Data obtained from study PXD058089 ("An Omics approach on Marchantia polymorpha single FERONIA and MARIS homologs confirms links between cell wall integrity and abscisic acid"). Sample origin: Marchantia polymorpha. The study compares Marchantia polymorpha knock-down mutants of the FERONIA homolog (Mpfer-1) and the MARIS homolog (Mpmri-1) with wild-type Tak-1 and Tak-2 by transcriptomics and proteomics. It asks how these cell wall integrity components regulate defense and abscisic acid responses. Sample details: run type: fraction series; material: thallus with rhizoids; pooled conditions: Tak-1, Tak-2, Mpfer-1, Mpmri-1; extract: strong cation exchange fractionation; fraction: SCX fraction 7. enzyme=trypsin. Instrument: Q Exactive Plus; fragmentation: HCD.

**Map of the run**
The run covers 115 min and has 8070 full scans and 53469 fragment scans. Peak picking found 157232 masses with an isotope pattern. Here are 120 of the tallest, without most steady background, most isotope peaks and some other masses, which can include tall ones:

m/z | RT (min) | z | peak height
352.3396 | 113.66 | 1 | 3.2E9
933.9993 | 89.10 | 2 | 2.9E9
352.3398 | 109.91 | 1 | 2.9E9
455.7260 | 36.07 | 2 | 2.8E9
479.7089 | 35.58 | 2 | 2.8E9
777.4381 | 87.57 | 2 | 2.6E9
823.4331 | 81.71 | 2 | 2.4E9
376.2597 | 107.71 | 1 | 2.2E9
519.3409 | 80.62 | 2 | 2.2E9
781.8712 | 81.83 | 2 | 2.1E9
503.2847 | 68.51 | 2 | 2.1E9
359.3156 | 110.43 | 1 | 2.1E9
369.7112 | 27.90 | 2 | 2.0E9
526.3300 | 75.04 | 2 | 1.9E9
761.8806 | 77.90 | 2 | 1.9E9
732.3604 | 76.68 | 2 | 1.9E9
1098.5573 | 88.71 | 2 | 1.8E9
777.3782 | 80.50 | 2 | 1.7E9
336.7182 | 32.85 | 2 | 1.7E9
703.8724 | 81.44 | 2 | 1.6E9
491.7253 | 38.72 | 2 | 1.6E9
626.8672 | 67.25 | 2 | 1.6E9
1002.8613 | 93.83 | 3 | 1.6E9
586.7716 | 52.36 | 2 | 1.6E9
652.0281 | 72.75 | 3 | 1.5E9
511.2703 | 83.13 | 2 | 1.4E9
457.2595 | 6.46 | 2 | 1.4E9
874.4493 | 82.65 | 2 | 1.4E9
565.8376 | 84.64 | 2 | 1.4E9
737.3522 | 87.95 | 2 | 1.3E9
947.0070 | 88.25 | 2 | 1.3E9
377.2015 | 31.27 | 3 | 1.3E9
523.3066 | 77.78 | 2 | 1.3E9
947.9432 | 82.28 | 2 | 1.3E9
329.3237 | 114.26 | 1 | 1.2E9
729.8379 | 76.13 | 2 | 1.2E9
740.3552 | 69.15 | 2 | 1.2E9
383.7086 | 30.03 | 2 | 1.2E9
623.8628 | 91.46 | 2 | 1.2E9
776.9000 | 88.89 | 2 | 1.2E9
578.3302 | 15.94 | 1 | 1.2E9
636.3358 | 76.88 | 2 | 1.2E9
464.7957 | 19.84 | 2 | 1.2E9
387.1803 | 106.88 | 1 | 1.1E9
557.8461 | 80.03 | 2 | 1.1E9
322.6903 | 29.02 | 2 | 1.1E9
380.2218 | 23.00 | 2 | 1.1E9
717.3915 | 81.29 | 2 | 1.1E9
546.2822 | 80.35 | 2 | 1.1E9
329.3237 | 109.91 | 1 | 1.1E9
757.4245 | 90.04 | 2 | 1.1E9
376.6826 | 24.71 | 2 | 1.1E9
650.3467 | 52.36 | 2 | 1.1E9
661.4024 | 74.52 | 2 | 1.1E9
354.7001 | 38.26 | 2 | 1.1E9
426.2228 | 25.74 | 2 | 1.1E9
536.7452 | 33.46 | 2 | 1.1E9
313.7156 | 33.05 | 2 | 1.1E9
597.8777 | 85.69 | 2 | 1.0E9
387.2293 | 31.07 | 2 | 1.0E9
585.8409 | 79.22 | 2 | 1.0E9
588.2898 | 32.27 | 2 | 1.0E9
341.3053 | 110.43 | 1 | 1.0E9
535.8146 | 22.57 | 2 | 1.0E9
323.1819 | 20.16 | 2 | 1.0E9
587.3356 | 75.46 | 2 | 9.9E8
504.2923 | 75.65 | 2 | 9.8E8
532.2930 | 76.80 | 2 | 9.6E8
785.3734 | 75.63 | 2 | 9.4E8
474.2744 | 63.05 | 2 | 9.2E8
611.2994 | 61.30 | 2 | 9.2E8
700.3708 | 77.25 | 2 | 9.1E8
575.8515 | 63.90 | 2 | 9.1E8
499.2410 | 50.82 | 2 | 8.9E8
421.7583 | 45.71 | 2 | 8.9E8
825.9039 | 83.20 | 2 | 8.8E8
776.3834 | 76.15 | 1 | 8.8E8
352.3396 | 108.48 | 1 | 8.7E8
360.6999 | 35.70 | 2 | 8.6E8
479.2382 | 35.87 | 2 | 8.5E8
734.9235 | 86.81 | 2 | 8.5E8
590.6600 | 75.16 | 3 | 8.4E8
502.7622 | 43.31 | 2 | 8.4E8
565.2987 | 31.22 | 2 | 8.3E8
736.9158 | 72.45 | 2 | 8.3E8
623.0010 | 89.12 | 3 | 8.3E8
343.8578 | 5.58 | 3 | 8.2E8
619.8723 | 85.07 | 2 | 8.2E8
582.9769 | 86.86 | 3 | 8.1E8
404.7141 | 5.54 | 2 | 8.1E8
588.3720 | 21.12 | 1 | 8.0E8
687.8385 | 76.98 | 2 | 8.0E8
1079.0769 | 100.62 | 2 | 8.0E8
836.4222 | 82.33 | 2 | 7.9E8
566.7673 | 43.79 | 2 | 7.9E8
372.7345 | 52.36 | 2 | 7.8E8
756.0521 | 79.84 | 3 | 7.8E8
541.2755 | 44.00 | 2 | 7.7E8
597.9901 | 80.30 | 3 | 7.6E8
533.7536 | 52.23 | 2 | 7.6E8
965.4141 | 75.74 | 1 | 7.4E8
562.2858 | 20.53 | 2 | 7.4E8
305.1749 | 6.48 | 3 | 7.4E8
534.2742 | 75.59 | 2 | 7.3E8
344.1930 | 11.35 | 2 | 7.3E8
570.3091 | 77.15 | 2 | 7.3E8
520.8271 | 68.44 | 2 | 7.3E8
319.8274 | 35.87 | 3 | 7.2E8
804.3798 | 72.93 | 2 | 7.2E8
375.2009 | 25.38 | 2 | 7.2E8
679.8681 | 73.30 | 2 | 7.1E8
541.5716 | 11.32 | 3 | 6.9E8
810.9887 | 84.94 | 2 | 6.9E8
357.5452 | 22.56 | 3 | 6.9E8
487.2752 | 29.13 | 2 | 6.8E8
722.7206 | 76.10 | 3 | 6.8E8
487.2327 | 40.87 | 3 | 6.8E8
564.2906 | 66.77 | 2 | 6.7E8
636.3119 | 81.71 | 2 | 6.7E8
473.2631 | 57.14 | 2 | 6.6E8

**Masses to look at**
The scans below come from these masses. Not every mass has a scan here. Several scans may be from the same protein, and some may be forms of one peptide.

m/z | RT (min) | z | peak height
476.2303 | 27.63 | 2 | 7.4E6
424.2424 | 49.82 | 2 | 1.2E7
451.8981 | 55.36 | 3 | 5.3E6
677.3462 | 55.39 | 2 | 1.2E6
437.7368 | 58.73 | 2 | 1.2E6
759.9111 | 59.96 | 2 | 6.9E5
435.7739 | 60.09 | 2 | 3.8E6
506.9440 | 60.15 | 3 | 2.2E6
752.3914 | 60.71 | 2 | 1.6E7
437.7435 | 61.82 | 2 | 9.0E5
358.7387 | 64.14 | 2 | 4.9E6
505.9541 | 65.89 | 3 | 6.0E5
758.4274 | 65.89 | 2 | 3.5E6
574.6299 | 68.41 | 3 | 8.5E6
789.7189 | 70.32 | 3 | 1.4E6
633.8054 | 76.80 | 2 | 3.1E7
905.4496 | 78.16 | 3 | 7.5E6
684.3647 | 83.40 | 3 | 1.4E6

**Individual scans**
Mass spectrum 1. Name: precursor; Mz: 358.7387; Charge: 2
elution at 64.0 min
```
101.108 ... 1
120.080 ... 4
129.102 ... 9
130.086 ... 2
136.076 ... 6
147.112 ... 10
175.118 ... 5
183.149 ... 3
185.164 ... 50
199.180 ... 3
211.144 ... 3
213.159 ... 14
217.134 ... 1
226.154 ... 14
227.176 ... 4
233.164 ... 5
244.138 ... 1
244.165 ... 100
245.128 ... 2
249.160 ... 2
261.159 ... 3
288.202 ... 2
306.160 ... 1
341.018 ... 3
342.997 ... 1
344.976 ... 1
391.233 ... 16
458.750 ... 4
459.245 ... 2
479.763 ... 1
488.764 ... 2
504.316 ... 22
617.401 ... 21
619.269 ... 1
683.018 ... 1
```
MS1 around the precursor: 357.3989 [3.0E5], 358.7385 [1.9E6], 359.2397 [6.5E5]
Peptide matches: no confident match

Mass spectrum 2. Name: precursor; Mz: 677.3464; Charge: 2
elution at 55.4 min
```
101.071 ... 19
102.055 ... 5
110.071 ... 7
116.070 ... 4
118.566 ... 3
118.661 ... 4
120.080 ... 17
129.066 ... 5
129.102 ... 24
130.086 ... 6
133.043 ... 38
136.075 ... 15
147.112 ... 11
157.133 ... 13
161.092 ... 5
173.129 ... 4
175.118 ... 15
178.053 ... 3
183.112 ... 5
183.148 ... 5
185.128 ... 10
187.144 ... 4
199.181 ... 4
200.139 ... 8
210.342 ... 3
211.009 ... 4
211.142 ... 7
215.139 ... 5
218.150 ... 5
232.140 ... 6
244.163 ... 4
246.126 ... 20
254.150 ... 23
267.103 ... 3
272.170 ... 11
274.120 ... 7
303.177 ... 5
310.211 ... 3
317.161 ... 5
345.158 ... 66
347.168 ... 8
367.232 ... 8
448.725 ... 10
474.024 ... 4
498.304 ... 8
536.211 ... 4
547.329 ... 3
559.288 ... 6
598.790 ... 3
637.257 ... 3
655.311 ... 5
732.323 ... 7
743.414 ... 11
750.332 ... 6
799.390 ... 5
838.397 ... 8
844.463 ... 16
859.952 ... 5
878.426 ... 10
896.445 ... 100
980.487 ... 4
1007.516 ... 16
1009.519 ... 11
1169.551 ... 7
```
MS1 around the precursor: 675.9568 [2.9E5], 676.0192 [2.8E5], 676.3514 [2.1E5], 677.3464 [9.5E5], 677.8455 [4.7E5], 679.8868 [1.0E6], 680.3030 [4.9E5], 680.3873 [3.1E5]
Peptide matches:
* ALC[Carbamidomethyl]IPGEDHTLK | 0.90
Protein: FAD-binding PCMH-type domain-containing protein (AXG93_2062s1000, A0A176VDZ4)
Fragment ions: immonium E 102.055 | immonium H 110.071 | y1-18 129.102 | y1-17 130.086 | immonium C(cam) 133.043 | y1 147.112 | a2 157.133 | b2 185.128 | a3 317.161 | b3 345.158 | y8^2+ 448.725 | y4 498.304 | int(PGEDH) 536.211 | int(PGEDHT) 637.257 | y7 799.390 | y8-18 878.426 | y8 896.445 | y9 1009.519 | y10 1169.551

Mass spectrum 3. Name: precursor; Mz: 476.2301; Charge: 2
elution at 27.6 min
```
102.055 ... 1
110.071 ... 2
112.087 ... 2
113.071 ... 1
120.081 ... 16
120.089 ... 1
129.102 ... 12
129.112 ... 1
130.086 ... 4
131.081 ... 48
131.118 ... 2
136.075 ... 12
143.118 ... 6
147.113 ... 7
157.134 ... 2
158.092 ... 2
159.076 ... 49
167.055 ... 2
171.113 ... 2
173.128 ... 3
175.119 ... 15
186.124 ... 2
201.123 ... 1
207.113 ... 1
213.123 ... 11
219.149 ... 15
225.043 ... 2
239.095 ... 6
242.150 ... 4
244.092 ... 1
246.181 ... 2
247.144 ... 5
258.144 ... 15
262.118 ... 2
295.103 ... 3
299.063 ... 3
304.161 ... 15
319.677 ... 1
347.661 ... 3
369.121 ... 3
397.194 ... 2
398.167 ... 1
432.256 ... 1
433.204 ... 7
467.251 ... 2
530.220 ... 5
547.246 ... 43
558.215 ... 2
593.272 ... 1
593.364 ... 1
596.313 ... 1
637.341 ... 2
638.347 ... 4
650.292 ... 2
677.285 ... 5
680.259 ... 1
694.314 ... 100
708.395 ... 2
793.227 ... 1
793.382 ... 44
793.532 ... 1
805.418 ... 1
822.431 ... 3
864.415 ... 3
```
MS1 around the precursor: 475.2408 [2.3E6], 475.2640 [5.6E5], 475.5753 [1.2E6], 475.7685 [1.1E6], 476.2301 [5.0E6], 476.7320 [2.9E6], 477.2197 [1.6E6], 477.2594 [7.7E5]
Peptide matches:
* SAVFNEER | 0.99
Protein: FAD-binding PCMH-type domain-containing protein (AXG93_2062s1000, A0A176VDZ4)
Fragment ions: immonium E 102.055 | immonium R-17 112.087 | immonium F 120.081 | immonium R 129.112 | a2 131.081 | int(AV-28) 143.118 | y1-17 158.092 | b2 159.076 | int(AV) 171.113 | y1 175.119 | int(VF-28) 219.149 | int(NE) 244.092 | int(VF) 247.144 | b3 258.144 | int(FN) 262.118 | y2 304.161 | y5^2+ 347.661 | y6^2+ 397.194 | y3 433.204 | y4-17 530.220 | y4 547.246 | y5-17 677.285 | y5 694.314 | y6 793.382 | y7 864.415

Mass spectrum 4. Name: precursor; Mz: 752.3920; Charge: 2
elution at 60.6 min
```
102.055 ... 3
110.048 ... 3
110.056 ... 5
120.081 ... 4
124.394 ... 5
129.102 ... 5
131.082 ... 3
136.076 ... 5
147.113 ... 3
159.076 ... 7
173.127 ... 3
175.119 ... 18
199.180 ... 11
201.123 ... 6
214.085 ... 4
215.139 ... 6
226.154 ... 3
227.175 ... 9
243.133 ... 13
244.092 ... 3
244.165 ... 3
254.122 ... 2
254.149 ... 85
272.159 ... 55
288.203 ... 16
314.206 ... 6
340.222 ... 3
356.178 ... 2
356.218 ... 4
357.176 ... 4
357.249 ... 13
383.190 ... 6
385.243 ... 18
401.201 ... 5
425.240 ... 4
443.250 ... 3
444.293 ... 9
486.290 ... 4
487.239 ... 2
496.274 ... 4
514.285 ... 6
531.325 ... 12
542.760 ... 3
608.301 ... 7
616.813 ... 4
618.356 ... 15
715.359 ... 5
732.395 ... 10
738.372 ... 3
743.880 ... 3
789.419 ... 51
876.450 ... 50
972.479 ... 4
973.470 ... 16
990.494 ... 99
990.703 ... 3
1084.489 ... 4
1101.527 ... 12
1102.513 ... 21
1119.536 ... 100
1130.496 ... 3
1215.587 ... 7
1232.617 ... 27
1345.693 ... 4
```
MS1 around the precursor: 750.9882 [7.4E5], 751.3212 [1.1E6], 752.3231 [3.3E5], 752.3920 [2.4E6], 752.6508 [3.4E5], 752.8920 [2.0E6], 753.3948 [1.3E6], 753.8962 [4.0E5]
Peptide matches:
* ASLLENSGNSSGVLR | 0.99
Protein: FAD-binding PCMH-type domain-containing protein (AXG93_2062s1000, A0A176VDZ4)
Fragment ions: immonium E 102.055 | a2 131.082 | b2 159.076 | int(SL-28) 173.127 | y1 175.119 | int(LL-28) 199.180 | int(SL) 201.123 | int(LE-28) 215.139 | int(LL) 227.175 | int(LE) 243.133 | int(EN) 244.092 | a3 244.165 | b3-18 254.149 | b3 272.159 | y2 288.203 | int(SLL) 314.206 | int(LLE) 356.218 | int(LEN) 357.176 | a4 357.249 | b4 385.243 | int(SLLE) 443.250 | y4 444.293 | a5 486.290 | y10-17^2+ 487.239 | b5-18 496.274 | b5 514.285 | y5 531.325 | y12-17^2+ 608.301 | y12^2+ 616.813 | y6 618.356 | b7 715.359 | y7 732.395 | parent-17^2+ 743.880 | y8 789.419 | y9 876.450 | y10-18 972.479 | y10 990.494 | y11-18 1101.527 | y11-17 1102.513 | y11 1119.536 | y12-17 1215.587 | y12 1232.617 | y13 1345.693

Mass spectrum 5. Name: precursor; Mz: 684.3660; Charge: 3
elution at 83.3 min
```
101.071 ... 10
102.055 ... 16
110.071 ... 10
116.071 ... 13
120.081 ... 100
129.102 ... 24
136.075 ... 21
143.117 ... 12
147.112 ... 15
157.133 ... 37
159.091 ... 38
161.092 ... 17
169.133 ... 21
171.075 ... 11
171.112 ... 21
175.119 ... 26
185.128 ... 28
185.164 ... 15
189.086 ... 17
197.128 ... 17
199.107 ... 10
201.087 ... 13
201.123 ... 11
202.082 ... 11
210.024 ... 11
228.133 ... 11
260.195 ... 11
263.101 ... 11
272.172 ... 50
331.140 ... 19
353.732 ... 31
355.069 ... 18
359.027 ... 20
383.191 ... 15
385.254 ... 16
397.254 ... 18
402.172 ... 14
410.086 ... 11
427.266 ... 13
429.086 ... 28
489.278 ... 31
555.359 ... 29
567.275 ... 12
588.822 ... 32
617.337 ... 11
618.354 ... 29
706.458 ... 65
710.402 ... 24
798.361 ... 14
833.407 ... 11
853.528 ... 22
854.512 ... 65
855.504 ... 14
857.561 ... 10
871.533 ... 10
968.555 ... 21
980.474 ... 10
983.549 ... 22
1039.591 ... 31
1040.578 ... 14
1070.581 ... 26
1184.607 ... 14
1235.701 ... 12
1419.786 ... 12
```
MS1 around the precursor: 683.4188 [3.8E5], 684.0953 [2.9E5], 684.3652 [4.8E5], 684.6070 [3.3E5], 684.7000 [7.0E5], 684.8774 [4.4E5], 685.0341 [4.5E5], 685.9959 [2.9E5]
Peptide matches:
* STGPTSTPSPVADFPVLHLK | 0.99
Protein: J domain-containing protein (Mp_1g07450, A0AAF6AMK3)
Fragment ions: immonium H 110.071 | immonium F 120.081 | y1-18 129.102 | y1 147.112 | a2 161.092 | b2-18 171.075 | b2 189.086 | y2 260.195 | y6^2+ 353.732 | int(TPSP) 383.191 | y3 397.254 | y7^2+ 427.266 | int(PSPVAD) 567.275 | y11^2+ 618.354 | y6 706.458 | y13^2+ 710.402 | b9-18 798.361 | y7 853.528 | y8 968.555 | y9 1039.591 | y11 1235.701 | y13 1419.786

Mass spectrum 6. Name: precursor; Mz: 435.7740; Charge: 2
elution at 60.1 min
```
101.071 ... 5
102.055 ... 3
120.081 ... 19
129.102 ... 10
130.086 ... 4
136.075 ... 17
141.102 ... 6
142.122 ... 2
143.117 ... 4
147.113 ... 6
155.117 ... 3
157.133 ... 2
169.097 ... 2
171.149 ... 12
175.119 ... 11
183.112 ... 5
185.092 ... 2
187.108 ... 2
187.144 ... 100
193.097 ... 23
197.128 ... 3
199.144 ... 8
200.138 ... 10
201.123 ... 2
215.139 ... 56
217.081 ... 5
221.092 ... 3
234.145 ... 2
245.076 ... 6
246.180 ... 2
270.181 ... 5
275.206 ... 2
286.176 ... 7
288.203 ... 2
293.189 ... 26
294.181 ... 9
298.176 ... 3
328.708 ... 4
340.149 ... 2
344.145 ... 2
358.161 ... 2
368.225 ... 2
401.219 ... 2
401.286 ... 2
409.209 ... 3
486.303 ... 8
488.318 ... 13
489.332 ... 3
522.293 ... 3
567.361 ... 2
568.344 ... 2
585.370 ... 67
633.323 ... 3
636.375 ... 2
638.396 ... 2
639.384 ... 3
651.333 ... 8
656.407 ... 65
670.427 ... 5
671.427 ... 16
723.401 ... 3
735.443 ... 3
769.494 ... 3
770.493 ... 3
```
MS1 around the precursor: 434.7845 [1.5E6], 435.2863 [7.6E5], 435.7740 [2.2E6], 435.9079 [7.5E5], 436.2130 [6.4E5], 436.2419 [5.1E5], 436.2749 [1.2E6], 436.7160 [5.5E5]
Peptide matches:
* TLAPSLLR | 0.99
Protein: Peroxidase (AXG93_3884s1170, A0A176WAT5)
Fragment ions: int(AP-28) 141.102 | int(AP) 169.097 | y1 175.119 | int(SL-18) 183.112 | int(PS) 185.092 | a2 187.144 | b2-18 197.128 | int(SL) 201.123 | b2 215.139 | b3 286.176 | y2 288.203 | y5^2+ 293.189 | int(PSL) 298.176 | y6^2+ 328.708 | y3 401.286 | y4 488.318 | y5-18 567.361 | y5-17 568.344 | y5 585.370 | y6-18 638.396 | y6-17 639.384 | y6 656.407 | y7 769.494

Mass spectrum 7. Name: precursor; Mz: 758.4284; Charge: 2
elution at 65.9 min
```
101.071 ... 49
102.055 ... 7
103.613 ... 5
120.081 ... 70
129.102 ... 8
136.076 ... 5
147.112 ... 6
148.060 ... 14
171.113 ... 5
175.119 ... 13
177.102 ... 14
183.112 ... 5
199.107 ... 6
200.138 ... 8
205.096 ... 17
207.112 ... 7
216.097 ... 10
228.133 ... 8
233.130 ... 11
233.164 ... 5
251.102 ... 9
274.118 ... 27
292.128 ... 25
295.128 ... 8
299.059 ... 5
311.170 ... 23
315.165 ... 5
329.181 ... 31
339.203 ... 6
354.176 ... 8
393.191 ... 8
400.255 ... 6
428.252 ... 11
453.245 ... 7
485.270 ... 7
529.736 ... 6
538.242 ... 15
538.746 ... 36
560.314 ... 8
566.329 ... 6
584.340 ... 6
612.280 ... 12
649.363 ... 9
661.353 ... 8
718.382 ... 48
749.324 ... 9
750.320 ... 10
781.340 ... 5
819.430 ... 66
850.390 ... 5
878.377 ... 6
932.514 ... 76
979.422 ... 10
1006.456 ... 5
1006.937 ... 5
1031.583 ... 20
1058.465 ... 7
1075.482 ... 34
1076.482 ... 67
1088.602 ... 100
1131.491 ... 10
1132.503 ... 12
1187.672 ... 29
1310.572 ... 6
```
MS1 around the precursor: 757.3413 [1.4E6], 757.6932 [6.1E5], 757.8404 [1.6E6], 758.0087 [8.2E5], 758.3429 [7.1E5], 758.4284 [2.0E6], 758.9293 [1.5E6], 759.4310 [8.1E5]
Peptide matches:
* LSQVGVLTGTSGQIR | 0.99
Protein: Peroxidase (AXG93_3884s1170, A0A176WAT5)
Fragment ions: immonium Q 101.071 | y1 175.119 | b2-18 183.112 | int(QV-28) 200.138 | int(SQ) 216.097 | int(QV) 228.133 | b3-18 311.170 | int(SQV) 315.165 | b3 329.181 | a4 400.255 | b4 428.252 | b5 485.270 | y5 560.314 | b6-18 566.329 | b6 584.340 | y13-18^2+ 649.363 | y7 718.382 | y8 819.430 | y9 932.514 | y10 1031.583 | y11 1088.602 | y12 1187.672

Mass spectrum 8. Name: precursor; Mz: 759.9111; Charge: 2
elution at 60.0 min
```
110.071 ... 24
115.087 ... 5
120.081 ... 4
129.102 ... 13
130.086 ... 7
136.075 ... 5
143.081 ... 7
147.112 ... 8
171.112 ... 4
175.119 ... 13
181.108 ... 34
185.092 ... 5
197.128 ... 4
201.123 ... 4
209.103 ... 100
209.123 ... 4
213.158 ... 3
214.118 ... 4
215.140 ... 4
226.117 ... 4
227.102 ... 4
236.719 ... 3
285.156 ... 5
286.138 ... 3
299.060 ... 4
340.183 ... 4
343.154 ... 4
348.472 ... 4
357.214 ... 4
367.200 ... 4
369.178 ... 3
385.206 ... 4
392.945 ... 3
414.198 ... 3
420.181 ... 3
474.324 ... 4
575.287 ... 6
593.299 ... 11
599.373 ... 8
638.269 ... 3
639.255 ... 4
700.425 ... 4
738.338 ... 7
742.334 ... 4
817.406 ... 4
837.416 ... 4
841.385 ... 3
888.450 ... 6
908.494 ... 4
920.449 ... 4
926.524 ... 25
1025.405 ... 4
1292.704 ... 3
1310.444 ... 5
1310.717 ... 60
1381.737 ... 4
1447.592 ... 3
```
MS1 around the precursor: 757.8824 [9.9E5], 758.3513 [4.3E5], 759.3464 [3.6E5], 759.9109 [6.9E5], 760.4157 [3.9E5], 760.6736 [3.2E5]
Peptide matches:
* HAPTSVPETPELLK | 0.90
Protein: Uncharacterized protein (Mp_4g05140, A0AAF6B6J3)
Fragment ions: immonium H 110.071 | y1-18 129.102 | y1-17 130.086 | y1 147.112 | a2 181.108 | int(VP) 197.128 | b2 209.103 | int(PE) 227.102 | int(PTS) 286.138 | int(PEL) 340.183 | int(PTSV) 385.206 | b6-18 575.287 | b6 593.299 | y5 599.373 | y6 700.425 | y8-18 908.494 | b9 920.449 | y8 926.524 | y12-18 1292.704 | y12 1310.717 | y13 1381.737

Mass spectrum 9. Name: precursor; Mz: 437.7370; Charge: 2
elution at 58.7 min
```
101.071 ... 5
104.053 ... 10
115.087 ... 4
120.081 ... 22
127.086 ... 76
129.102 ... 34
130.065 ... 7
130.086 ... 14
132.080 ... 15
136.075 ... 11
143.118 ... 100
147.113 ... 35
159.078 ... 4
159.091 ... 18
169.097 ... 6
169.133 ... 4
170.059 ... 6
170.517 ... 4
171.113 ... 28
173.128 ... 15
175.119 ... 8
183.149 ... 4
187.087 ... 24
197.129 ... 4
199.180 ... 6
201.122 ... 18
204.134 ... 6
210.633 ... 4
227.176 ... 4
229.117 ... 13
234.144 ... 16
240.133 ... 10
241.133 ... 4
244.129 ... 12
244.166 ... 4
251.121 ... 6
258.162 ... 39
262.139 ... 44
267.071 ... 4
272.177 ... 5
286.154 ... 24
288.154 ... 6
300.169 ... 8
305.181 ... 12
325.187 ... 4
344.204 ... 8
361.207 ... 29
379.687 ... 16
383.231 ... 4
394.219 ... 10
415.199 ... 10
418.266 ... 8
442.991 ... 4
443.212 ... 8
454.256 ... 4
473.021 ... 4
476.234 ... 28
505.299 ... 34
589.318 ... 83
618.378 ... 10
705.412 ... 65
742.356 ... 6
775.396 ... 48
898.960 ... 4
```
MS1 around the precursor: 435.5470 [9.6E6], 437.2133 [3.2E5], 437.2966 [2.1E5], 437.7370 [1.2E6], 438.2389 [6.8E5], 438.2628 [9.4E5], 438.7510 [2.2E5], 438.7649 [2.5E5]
Peptide matches:
* VWLDVDK | 0.99
Protein: Uncharacterized protein (AXG93_2819s1000, A0A176W1G8)
Fragment ions: y1-18 129.102 | y1-17 130.086 | y1 147.113 | immonium W 159.091 | y2-18 244.129 | a2 258.162 | y2 262.139 | b2 286.154 | y3 361.207 | y6-17^2+ 379.687 | int(WLD) 415.199 | int(LDVD) 443.212 | y4 476.234 | y5 589.318 | y6 775.396

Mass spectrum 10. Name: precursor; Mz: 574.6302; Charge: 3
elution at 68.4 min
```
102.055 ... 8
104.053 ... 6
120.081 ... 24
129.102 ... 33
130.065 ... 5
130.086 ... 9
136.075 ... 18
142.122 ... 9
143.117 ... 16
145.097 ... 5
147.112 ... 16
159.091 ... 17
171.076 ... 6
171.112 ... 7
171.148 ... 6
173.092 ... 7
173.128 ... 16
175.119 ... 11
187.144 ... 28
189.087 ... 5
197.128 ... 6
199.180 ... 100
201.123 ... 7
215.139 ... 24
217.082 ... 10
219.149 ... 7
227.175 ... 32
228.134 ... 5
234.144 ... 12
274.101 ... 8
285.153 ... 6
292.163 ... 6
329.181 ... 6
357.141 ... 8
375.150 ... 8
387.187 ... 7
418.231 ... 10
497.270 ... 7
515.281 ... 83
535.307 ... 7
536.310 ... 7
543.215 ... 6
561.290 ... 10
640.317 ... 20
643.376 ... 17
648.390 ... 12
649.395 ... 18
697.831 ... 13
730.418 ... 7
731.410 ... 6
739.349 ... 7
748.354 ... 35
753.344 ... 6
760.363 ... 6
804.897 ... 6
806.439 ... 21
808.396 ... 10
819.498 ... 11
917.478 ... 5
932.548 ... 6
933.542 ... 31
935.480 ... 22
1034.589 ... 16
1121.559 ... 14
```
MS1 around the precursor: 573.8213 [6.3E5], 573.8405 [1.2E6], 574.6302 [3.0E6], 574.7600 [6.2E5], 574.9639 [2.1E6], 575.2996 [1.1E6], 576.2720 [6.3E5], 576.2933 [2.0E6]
Peptide matches:
* LLTDGTWEYKPPSSK | 0.99
Protein: FAD-binding PCMH-type domain-containing protein (AXG93_2062s1000, A0A176VDZ4)
Fragment ions: immonium E 102.055 | y1-18 129.102 | y1-17 130.086 | immonium Y 136.075 | y1 147.112 | immonium W 159.091 | int(LT-28) 187.144 | int(TD-28) 189.087 | int(LT-18) 197.128 | a2 199.180 | int(LT) 215.139 | int(TD) 217.082 | b2 227.175 | y2 234.144 | int(TDG) 274.101 | int(YK) 292.163 | int(TDGT) 375.150 | int(LTDG) 387.187 | y4 418.231 | y5-18 497.270 | y5 515.281 | y11^2+ 640.317 | y6 643.376 | y12^2+ 697.831 | y13-18^2+ 739.349 | y13^2+ 748.354 | y14^2+ 804.897 | y7 806.439 | y8-18 917.478 | y8 935.480 | y9 1121.559

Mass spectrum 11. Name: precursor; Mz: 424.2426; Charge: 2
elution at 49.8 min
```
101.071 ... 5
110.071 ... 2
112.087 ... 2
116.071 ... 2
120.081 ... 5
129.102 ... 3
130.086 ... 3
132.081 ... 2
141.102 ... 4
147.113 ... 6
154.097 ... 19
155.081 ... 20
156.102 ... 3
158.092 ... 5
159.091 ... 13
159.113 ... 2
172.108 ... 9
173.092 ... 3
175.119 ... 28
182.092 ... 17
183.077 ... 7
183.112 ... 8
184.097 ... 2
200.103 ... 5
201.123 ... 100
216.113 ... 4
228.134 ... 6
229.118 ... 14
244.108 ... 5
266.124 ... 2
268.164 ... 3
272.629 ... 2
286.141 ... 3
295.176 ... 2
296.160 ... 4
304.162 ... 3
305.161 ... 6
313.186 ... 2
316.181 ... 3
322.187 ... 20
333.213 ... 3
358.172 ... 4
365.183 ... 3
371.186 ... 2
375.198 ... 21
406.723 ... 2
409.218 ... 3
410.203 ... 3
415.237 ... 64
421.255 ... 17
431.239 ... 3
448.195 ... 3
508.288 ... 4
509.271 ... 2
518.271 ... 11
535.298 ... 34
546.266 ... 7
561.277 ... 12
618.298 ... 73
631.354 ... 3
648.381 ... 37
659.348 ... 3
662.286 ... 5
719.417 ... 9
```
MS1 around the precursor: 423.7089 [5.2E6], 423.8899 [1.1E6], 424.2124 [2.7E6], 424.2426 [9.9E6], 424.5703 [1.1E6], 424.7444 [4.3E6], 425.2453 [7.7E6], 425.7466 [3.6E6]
Peptide matches:
* QALNVFR | 0.99
Protein: Tryptophan synthase (Mp_4g12300, A0AAF6B945)
Fragment ions: a1 101.071 | immonium R-17 112.087 | immonium F 120.081 | y1-17 158.092 | a2 172.108 | y1 175.119 | b2-18 182.092 | b2-17 183.077 | b2 200.103 | int(LN) 228.134 | b3-18 295.176 | b3-17 296.160 | y2-17 305.161 | b3 313.186 | y5-17^2+ 316.181 | y2 322.187 | b4-18 409.218 | b4-17 410.203 | parent-18^2+ 415.237 | y3 421.255 | b5-18 508.288 | b5-17 509.271 | y4-17 518.271 | y4 535.298 | y5-17 631.354 | y5 648.381 | y6 719.417
Apparently also in the isolation window: DLGWAER/2 at m/z 423.71, with b2 229.118 | b3 286.141 | y2 304.162 | y3 375.198 | y4 561.277 | y5 618.298

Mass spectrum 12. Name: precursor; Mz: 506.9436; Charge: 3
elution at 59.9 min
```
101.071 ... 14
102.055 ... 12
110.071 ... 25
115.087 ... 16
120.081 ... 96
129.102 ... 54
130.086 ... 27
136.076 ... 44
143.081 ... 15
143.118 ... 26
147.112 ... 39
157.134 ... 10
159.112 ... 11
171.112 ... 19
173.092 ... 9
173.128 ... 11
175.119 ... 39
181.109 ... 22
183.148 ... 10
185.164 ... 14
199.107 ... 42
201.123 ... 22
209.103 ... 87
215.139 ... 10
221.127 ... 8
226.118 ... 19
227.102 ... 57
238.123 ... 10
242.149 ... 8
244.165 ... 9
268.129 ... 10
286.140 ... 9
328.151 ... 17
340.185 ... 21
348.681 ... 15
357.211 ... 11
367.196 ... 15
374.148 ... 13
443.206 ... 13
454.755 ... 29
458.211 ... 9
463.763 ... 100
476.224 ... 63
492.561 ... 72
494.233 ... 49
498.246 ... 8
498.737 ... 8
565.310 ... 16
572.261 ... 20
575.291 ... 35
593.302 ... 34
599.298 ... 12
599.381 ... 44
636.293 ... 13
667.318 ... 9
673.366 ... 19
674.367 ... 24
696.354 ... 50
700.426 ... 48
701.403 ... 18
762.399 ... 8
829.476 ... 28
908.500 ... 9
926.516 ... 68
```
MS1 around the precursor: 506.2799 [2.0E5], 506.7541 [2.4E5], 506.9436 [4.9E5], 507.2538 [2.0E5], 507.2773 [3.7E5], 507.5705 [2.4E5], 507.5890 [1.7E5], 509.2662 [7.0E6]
Same neutral mass as scan 8, in a different charge state and at about the same time. The peaks in common include scan 8's b2, b6, y1, y5, y6 and y8.
Peptide matches:
* HAPTSVPETPELLK | 0.99
Protein: Uncharacterized protein (Mp_4g05140, A0AAF6B6J3)
Fragment ions: immonium E 102.055 | immonium H 110.071 | y1-18 129.102 | y1-17 130.086 | y1 147.112 | int(PT-28) 171.112 | a2 181.109 | int(PT) 199.107 | b2 209.103 | int(PE) 227.102 | int(PTS-18) 268.129 | int(PTS) 286.140 | int(PET) 328.151 | int(PEL) 340.185 | y8-18^2+ 454.755 | y8^2+ 463.763 | b5-18 476.224 | b5 494.233 | a6 565.310 | b6-18 575.291 | b6 593.302 | y5 599.381 | y6 700.426 | y7 829.476 | y8-18 908.500 | y8 926.516

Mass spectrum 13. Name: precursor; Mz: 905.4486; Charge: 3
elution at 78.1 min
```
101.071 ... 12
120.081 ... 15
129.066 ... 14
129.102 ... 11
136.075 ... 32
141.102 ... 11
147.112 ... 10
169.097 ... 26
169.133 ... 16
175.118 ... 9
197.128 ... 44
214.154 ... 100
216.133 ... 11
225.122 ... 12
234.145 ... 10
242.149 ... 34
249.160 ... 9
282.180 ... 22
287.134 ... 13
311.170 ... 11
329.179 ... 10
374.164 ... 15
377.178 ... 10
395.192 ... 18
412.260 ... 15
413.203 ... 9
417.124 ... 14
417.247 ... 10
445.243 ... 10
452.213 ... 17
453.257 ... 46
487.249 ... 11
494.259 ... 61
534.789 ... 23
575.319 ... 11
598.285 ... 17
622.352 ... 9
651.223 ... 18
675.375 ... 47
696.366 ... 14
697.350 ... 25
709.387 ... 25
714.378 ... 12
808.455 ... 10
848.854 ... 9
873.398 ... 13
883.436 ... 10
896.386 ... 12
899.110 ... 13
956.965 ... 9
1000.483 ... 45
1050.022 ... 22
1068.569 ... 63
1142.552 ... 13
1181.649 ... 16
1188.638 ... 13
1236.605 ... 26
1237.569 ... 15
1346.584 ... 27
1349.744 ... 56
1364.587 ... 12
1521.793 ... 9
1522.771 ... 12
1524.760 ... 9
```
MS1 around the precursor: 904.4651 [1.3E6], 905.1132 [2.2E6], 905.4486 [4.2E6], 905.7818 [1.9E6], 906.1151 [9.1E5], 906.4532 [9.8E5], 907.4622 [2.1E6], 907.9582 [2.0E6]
Peptide matches:
* QISTGQVSFDEGDPALYPVSKPYSK at M+1 | 0.99
Protein: FAD-binding PCMH-type domain-containing protein (AXG93_2062s1000, A0A176VDZ4)
Fragment ions: a1 101.071 | immonium F 120.081 | y1-18 129.102 | immonium Y 136.075 | int(PA-28) 141.102 | y1 147.112 | int(PA) 169.097 | int(PV-28) 169.133 | int(PV) 197.128 | a2 214.154 | y2-18 216.133 | b2-17 225.122 | y2 234.145 | b2 242.149 | int(PAL) 282.180 | int(TGQ) 287.134 | b3-18 311.170 | b3 329.179 | int(STGQ) 374.164 | b4-17 413.203 | int(DEGD) 417.124 | int(PALY) 445.243 | y8^2+ 453.257 | b5 487.249 | y4 494.259 | y9^2+ 534.789 | b6-17 598.285 | y5 622.352 | y12^2+ 675.375 | b7-18 696.366 | b7-17 697.350 | y6 709.387 | b7 714.378 | y7 808.455 | y16^2+ 883.436 | parent-18^3+ 899.110 | y17^2+ 956.965 | y18^2+ 1000.483 | y19^2+ 1050.022 | y9 1068.569 | y21^2+ 1142.552 | y10 1181.649 | y23^2+ 1236.605 | b13-18 1346.584 | y12 1349.744 | b13 1364.587 | y14 1521.793

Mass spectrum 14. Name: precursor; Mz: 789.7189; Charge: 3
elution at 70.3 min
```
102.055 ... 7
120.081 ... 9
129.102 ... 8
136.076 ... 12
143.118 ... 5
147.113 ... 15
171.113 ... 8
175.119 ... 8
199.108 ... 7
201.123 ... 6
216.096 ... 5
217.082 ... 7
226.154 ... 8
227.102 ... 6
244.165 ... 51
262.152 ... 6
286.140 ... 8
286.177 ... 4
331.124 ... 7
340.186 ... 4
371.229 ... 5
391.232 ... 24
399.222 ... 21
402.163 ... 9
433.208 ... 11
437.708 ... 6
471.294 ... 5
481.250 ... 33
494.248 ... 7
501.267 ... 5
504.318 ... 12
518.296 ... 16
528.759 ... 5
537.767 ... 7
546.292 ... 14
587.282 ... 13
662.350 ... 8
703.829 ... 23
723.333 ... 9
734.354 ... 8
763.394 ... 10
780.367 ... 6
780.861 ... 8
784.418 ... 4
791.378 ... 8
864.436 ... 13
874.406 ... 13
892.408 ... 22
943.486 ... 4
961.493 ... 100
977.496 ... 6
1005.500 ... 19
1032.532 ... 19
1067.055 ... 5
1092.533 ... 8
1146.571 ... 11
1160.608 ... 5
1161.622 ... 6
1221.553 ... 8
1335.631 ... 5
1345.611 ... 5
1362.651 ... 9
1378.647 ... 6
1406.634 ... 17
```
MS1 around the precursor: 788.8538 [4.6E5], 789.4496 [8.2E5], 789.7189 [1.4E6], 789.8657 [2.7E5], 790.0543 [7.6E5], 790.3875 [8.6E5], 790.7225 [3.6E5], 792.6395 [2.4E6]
Peptide matches:
* RDVSEFGTISENAPTTSAELSR | 0.99
Protein: Uncharacterized protein (Mp_4g05140, A0AAF6B6J3)
Fragment ions: immonium E 102.055 | immonium F 120.081 | int(PT-28) 171.113 | y1 175.119 | int(PT) 199.108 | int(IS) 201.123 | int(SE) 217.082 | y2 262.152 | int(SEN) 331.124 | int(SENA) 402.163 | b8-18^2+ 437.708 | y9^2+ 481.250 | b9-18^2+ 494.248 | b10-18^2+ 537.767 | b5 587.282 | y6 662.350 | b13^2+ 703.829 | b6 734.354 | y7 763.394 | y15-17^2+ 780.367 | b7 791.378 | y8 864.436 | b8-18 874.406 | b8 892.408 | y9-18 943.486 | y9 961.493 | b9 1005.500 | y10 1032.532 | b10 1092.533 | y11 1146.571 | b11 1221.553 | b12 1335.631 | y13-17 1345.611 | y13 1362.651 | b13 1406.634

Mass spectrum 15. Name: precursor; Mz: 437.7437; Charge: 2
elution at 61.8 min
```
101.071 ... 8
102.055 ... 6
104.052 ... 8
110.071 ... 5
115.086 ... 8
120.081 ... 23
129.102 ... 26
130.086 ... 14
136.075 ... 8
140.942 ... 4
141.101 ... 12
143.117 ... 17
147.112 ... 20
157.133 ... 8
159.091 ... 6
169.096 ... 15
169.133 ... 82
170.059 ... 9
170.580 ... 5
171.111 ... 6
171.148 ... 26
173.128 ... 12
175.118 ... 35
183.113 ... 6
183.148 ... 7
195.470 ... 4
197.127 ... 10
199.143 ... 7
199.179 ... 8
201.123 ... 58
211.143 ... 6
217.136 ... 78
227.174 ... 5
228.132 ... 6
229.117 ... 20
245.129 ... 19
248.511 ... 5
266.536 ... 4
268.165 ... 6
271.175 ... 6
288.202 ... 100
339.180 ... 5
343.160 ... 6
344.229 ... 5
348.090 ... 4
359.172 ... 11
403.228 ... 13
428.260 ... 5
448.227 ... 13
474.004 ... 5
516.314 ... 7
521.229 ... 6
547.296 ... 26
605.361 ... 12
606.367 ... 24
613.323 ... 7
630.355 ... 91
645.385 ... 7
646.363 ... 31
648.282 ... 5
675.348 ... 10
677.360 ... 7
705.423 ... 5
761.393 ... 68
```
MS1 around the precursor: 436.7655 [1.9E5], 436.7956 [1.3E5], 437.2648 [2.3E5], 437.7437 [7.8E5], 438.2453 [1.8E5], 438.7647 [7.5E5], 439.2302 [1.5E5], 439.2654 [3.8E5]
Peptide matches:
* IMNIDIR | 0.99
Protein: Uncharacterized protein (AXG93_2819s1000, A0A176W1G8)
Fragment ions: immonium M 104.052 | y1 175.118 | int(ID-28) 201.123 | a2 217.136 | int(NI) 228.132 | int(ID) 229.117 | b2 245.129 | y2-17 271.175 | y2 288.202 | int(NID) 343.160 | b3 359.172 | y3 403.228 | y4 516.314 | y5-17 613.323 | y5 630.355 | y6 761.393

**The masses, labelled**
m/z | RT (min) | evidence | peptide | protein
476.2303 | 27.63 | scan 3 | SAVFNEER | FAD-binding PCMH-type domain-containing protein (A0A176VDZ4)
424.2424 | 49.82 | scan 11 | QALNVFR | Tryptophan synthase (A0AAF6B945)
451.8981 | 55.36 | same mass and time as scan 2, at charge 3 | ALC[Carbamidomethyl]IPGEDHTLK | FAD-binding PCMH-type domain-containing protein (A0A176VDZ4)
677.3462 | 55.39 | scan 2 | ALC[Carbamidomethyl]IPGEDHTLK | FAD-binding PCMH-type domain-containing protein (A0A176VDZ4)
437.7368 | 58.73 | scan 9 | VWLDVDK | Uncharacterized protein (A0A176W1G8)
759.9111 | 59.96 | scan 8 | HAPTSVPETPELLK | Uncharacterized protein (A0AAF6B6J3)
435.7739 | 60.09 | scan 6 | TLAPSLLR | Peroxidase (A0A176WAT5)
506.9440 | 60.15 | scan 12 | HAPTSVPETPELLK | Uncharacterized protein (A0AAF6B6J3)
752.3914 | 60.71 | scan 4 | ASLLENSGNSSGVLR | FAD-binding PCMH-type domain-containing protein (A0A176VDZ4)
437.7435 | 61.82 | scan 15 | IMNIDIR | Uncharacterized protein (A0A176W1G8)
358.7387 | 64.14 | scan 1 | no label | -
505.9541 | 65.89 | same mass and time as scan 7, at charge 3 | LSQVGVLTGTSGQIR | Peroxidase (A0A176WAT5)
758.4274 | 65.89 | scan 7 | LSQVGVLTGTSGQIR | Peroxidase (A0A176WAT5)
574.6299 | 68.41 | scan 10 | LLTDGTWEYKPPSSK | FAD-binding PCMH-type domain-containing protein (A0A176VDZ4)
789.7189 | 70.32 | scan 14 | RDVSEFGTISENAPTTSAELSR | Uncharacterized protein (A0AAF6B6J3)
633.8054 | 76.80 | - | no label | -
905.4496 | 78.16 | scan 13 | QISTGQVSFDEGDPALYPVSKPYSK at M+1 | FAD-binding PCMH-type domain-containing protein (A0A176VDZ4)
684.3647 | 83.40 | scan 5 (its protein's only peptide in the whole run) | STGPTSTPSPVADFPVLHLK | J domain-containing protein (A0AAF6AMK3) (rests on one peptide)

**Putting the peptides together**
- Scans 2, 3, 4, 10 and 13: 5 peptides of FAD-binding PCMH-type domain-containing protein (AXG93_2062s1000, A0A176VDZ4). These scans cover residues 822-854, 1026-1037, 1514-1528 and 1536-1550 of its 1612 residues.
- Scans 6 and 7: 2 peptides of Peroxidase (AXG93_3884s1170, A0A176WAT5). These scans cover residues 53-60 and 301-315 of its 322 residues.
- Scans 8, 12 and 14: 2 peptides of Uncharacterized protein (Mp_4g05140, A0AAF6B6J3). These scans cover residues 1071-1084 and 1308-1329 of its 1420 residues.
- Scans 9 and 15: 2 peptides of Uncharacterized protein (AXG93_2819s1000, A0A176W1G8). These scans cover residues 121-127 and 129-135 of its 146 residues.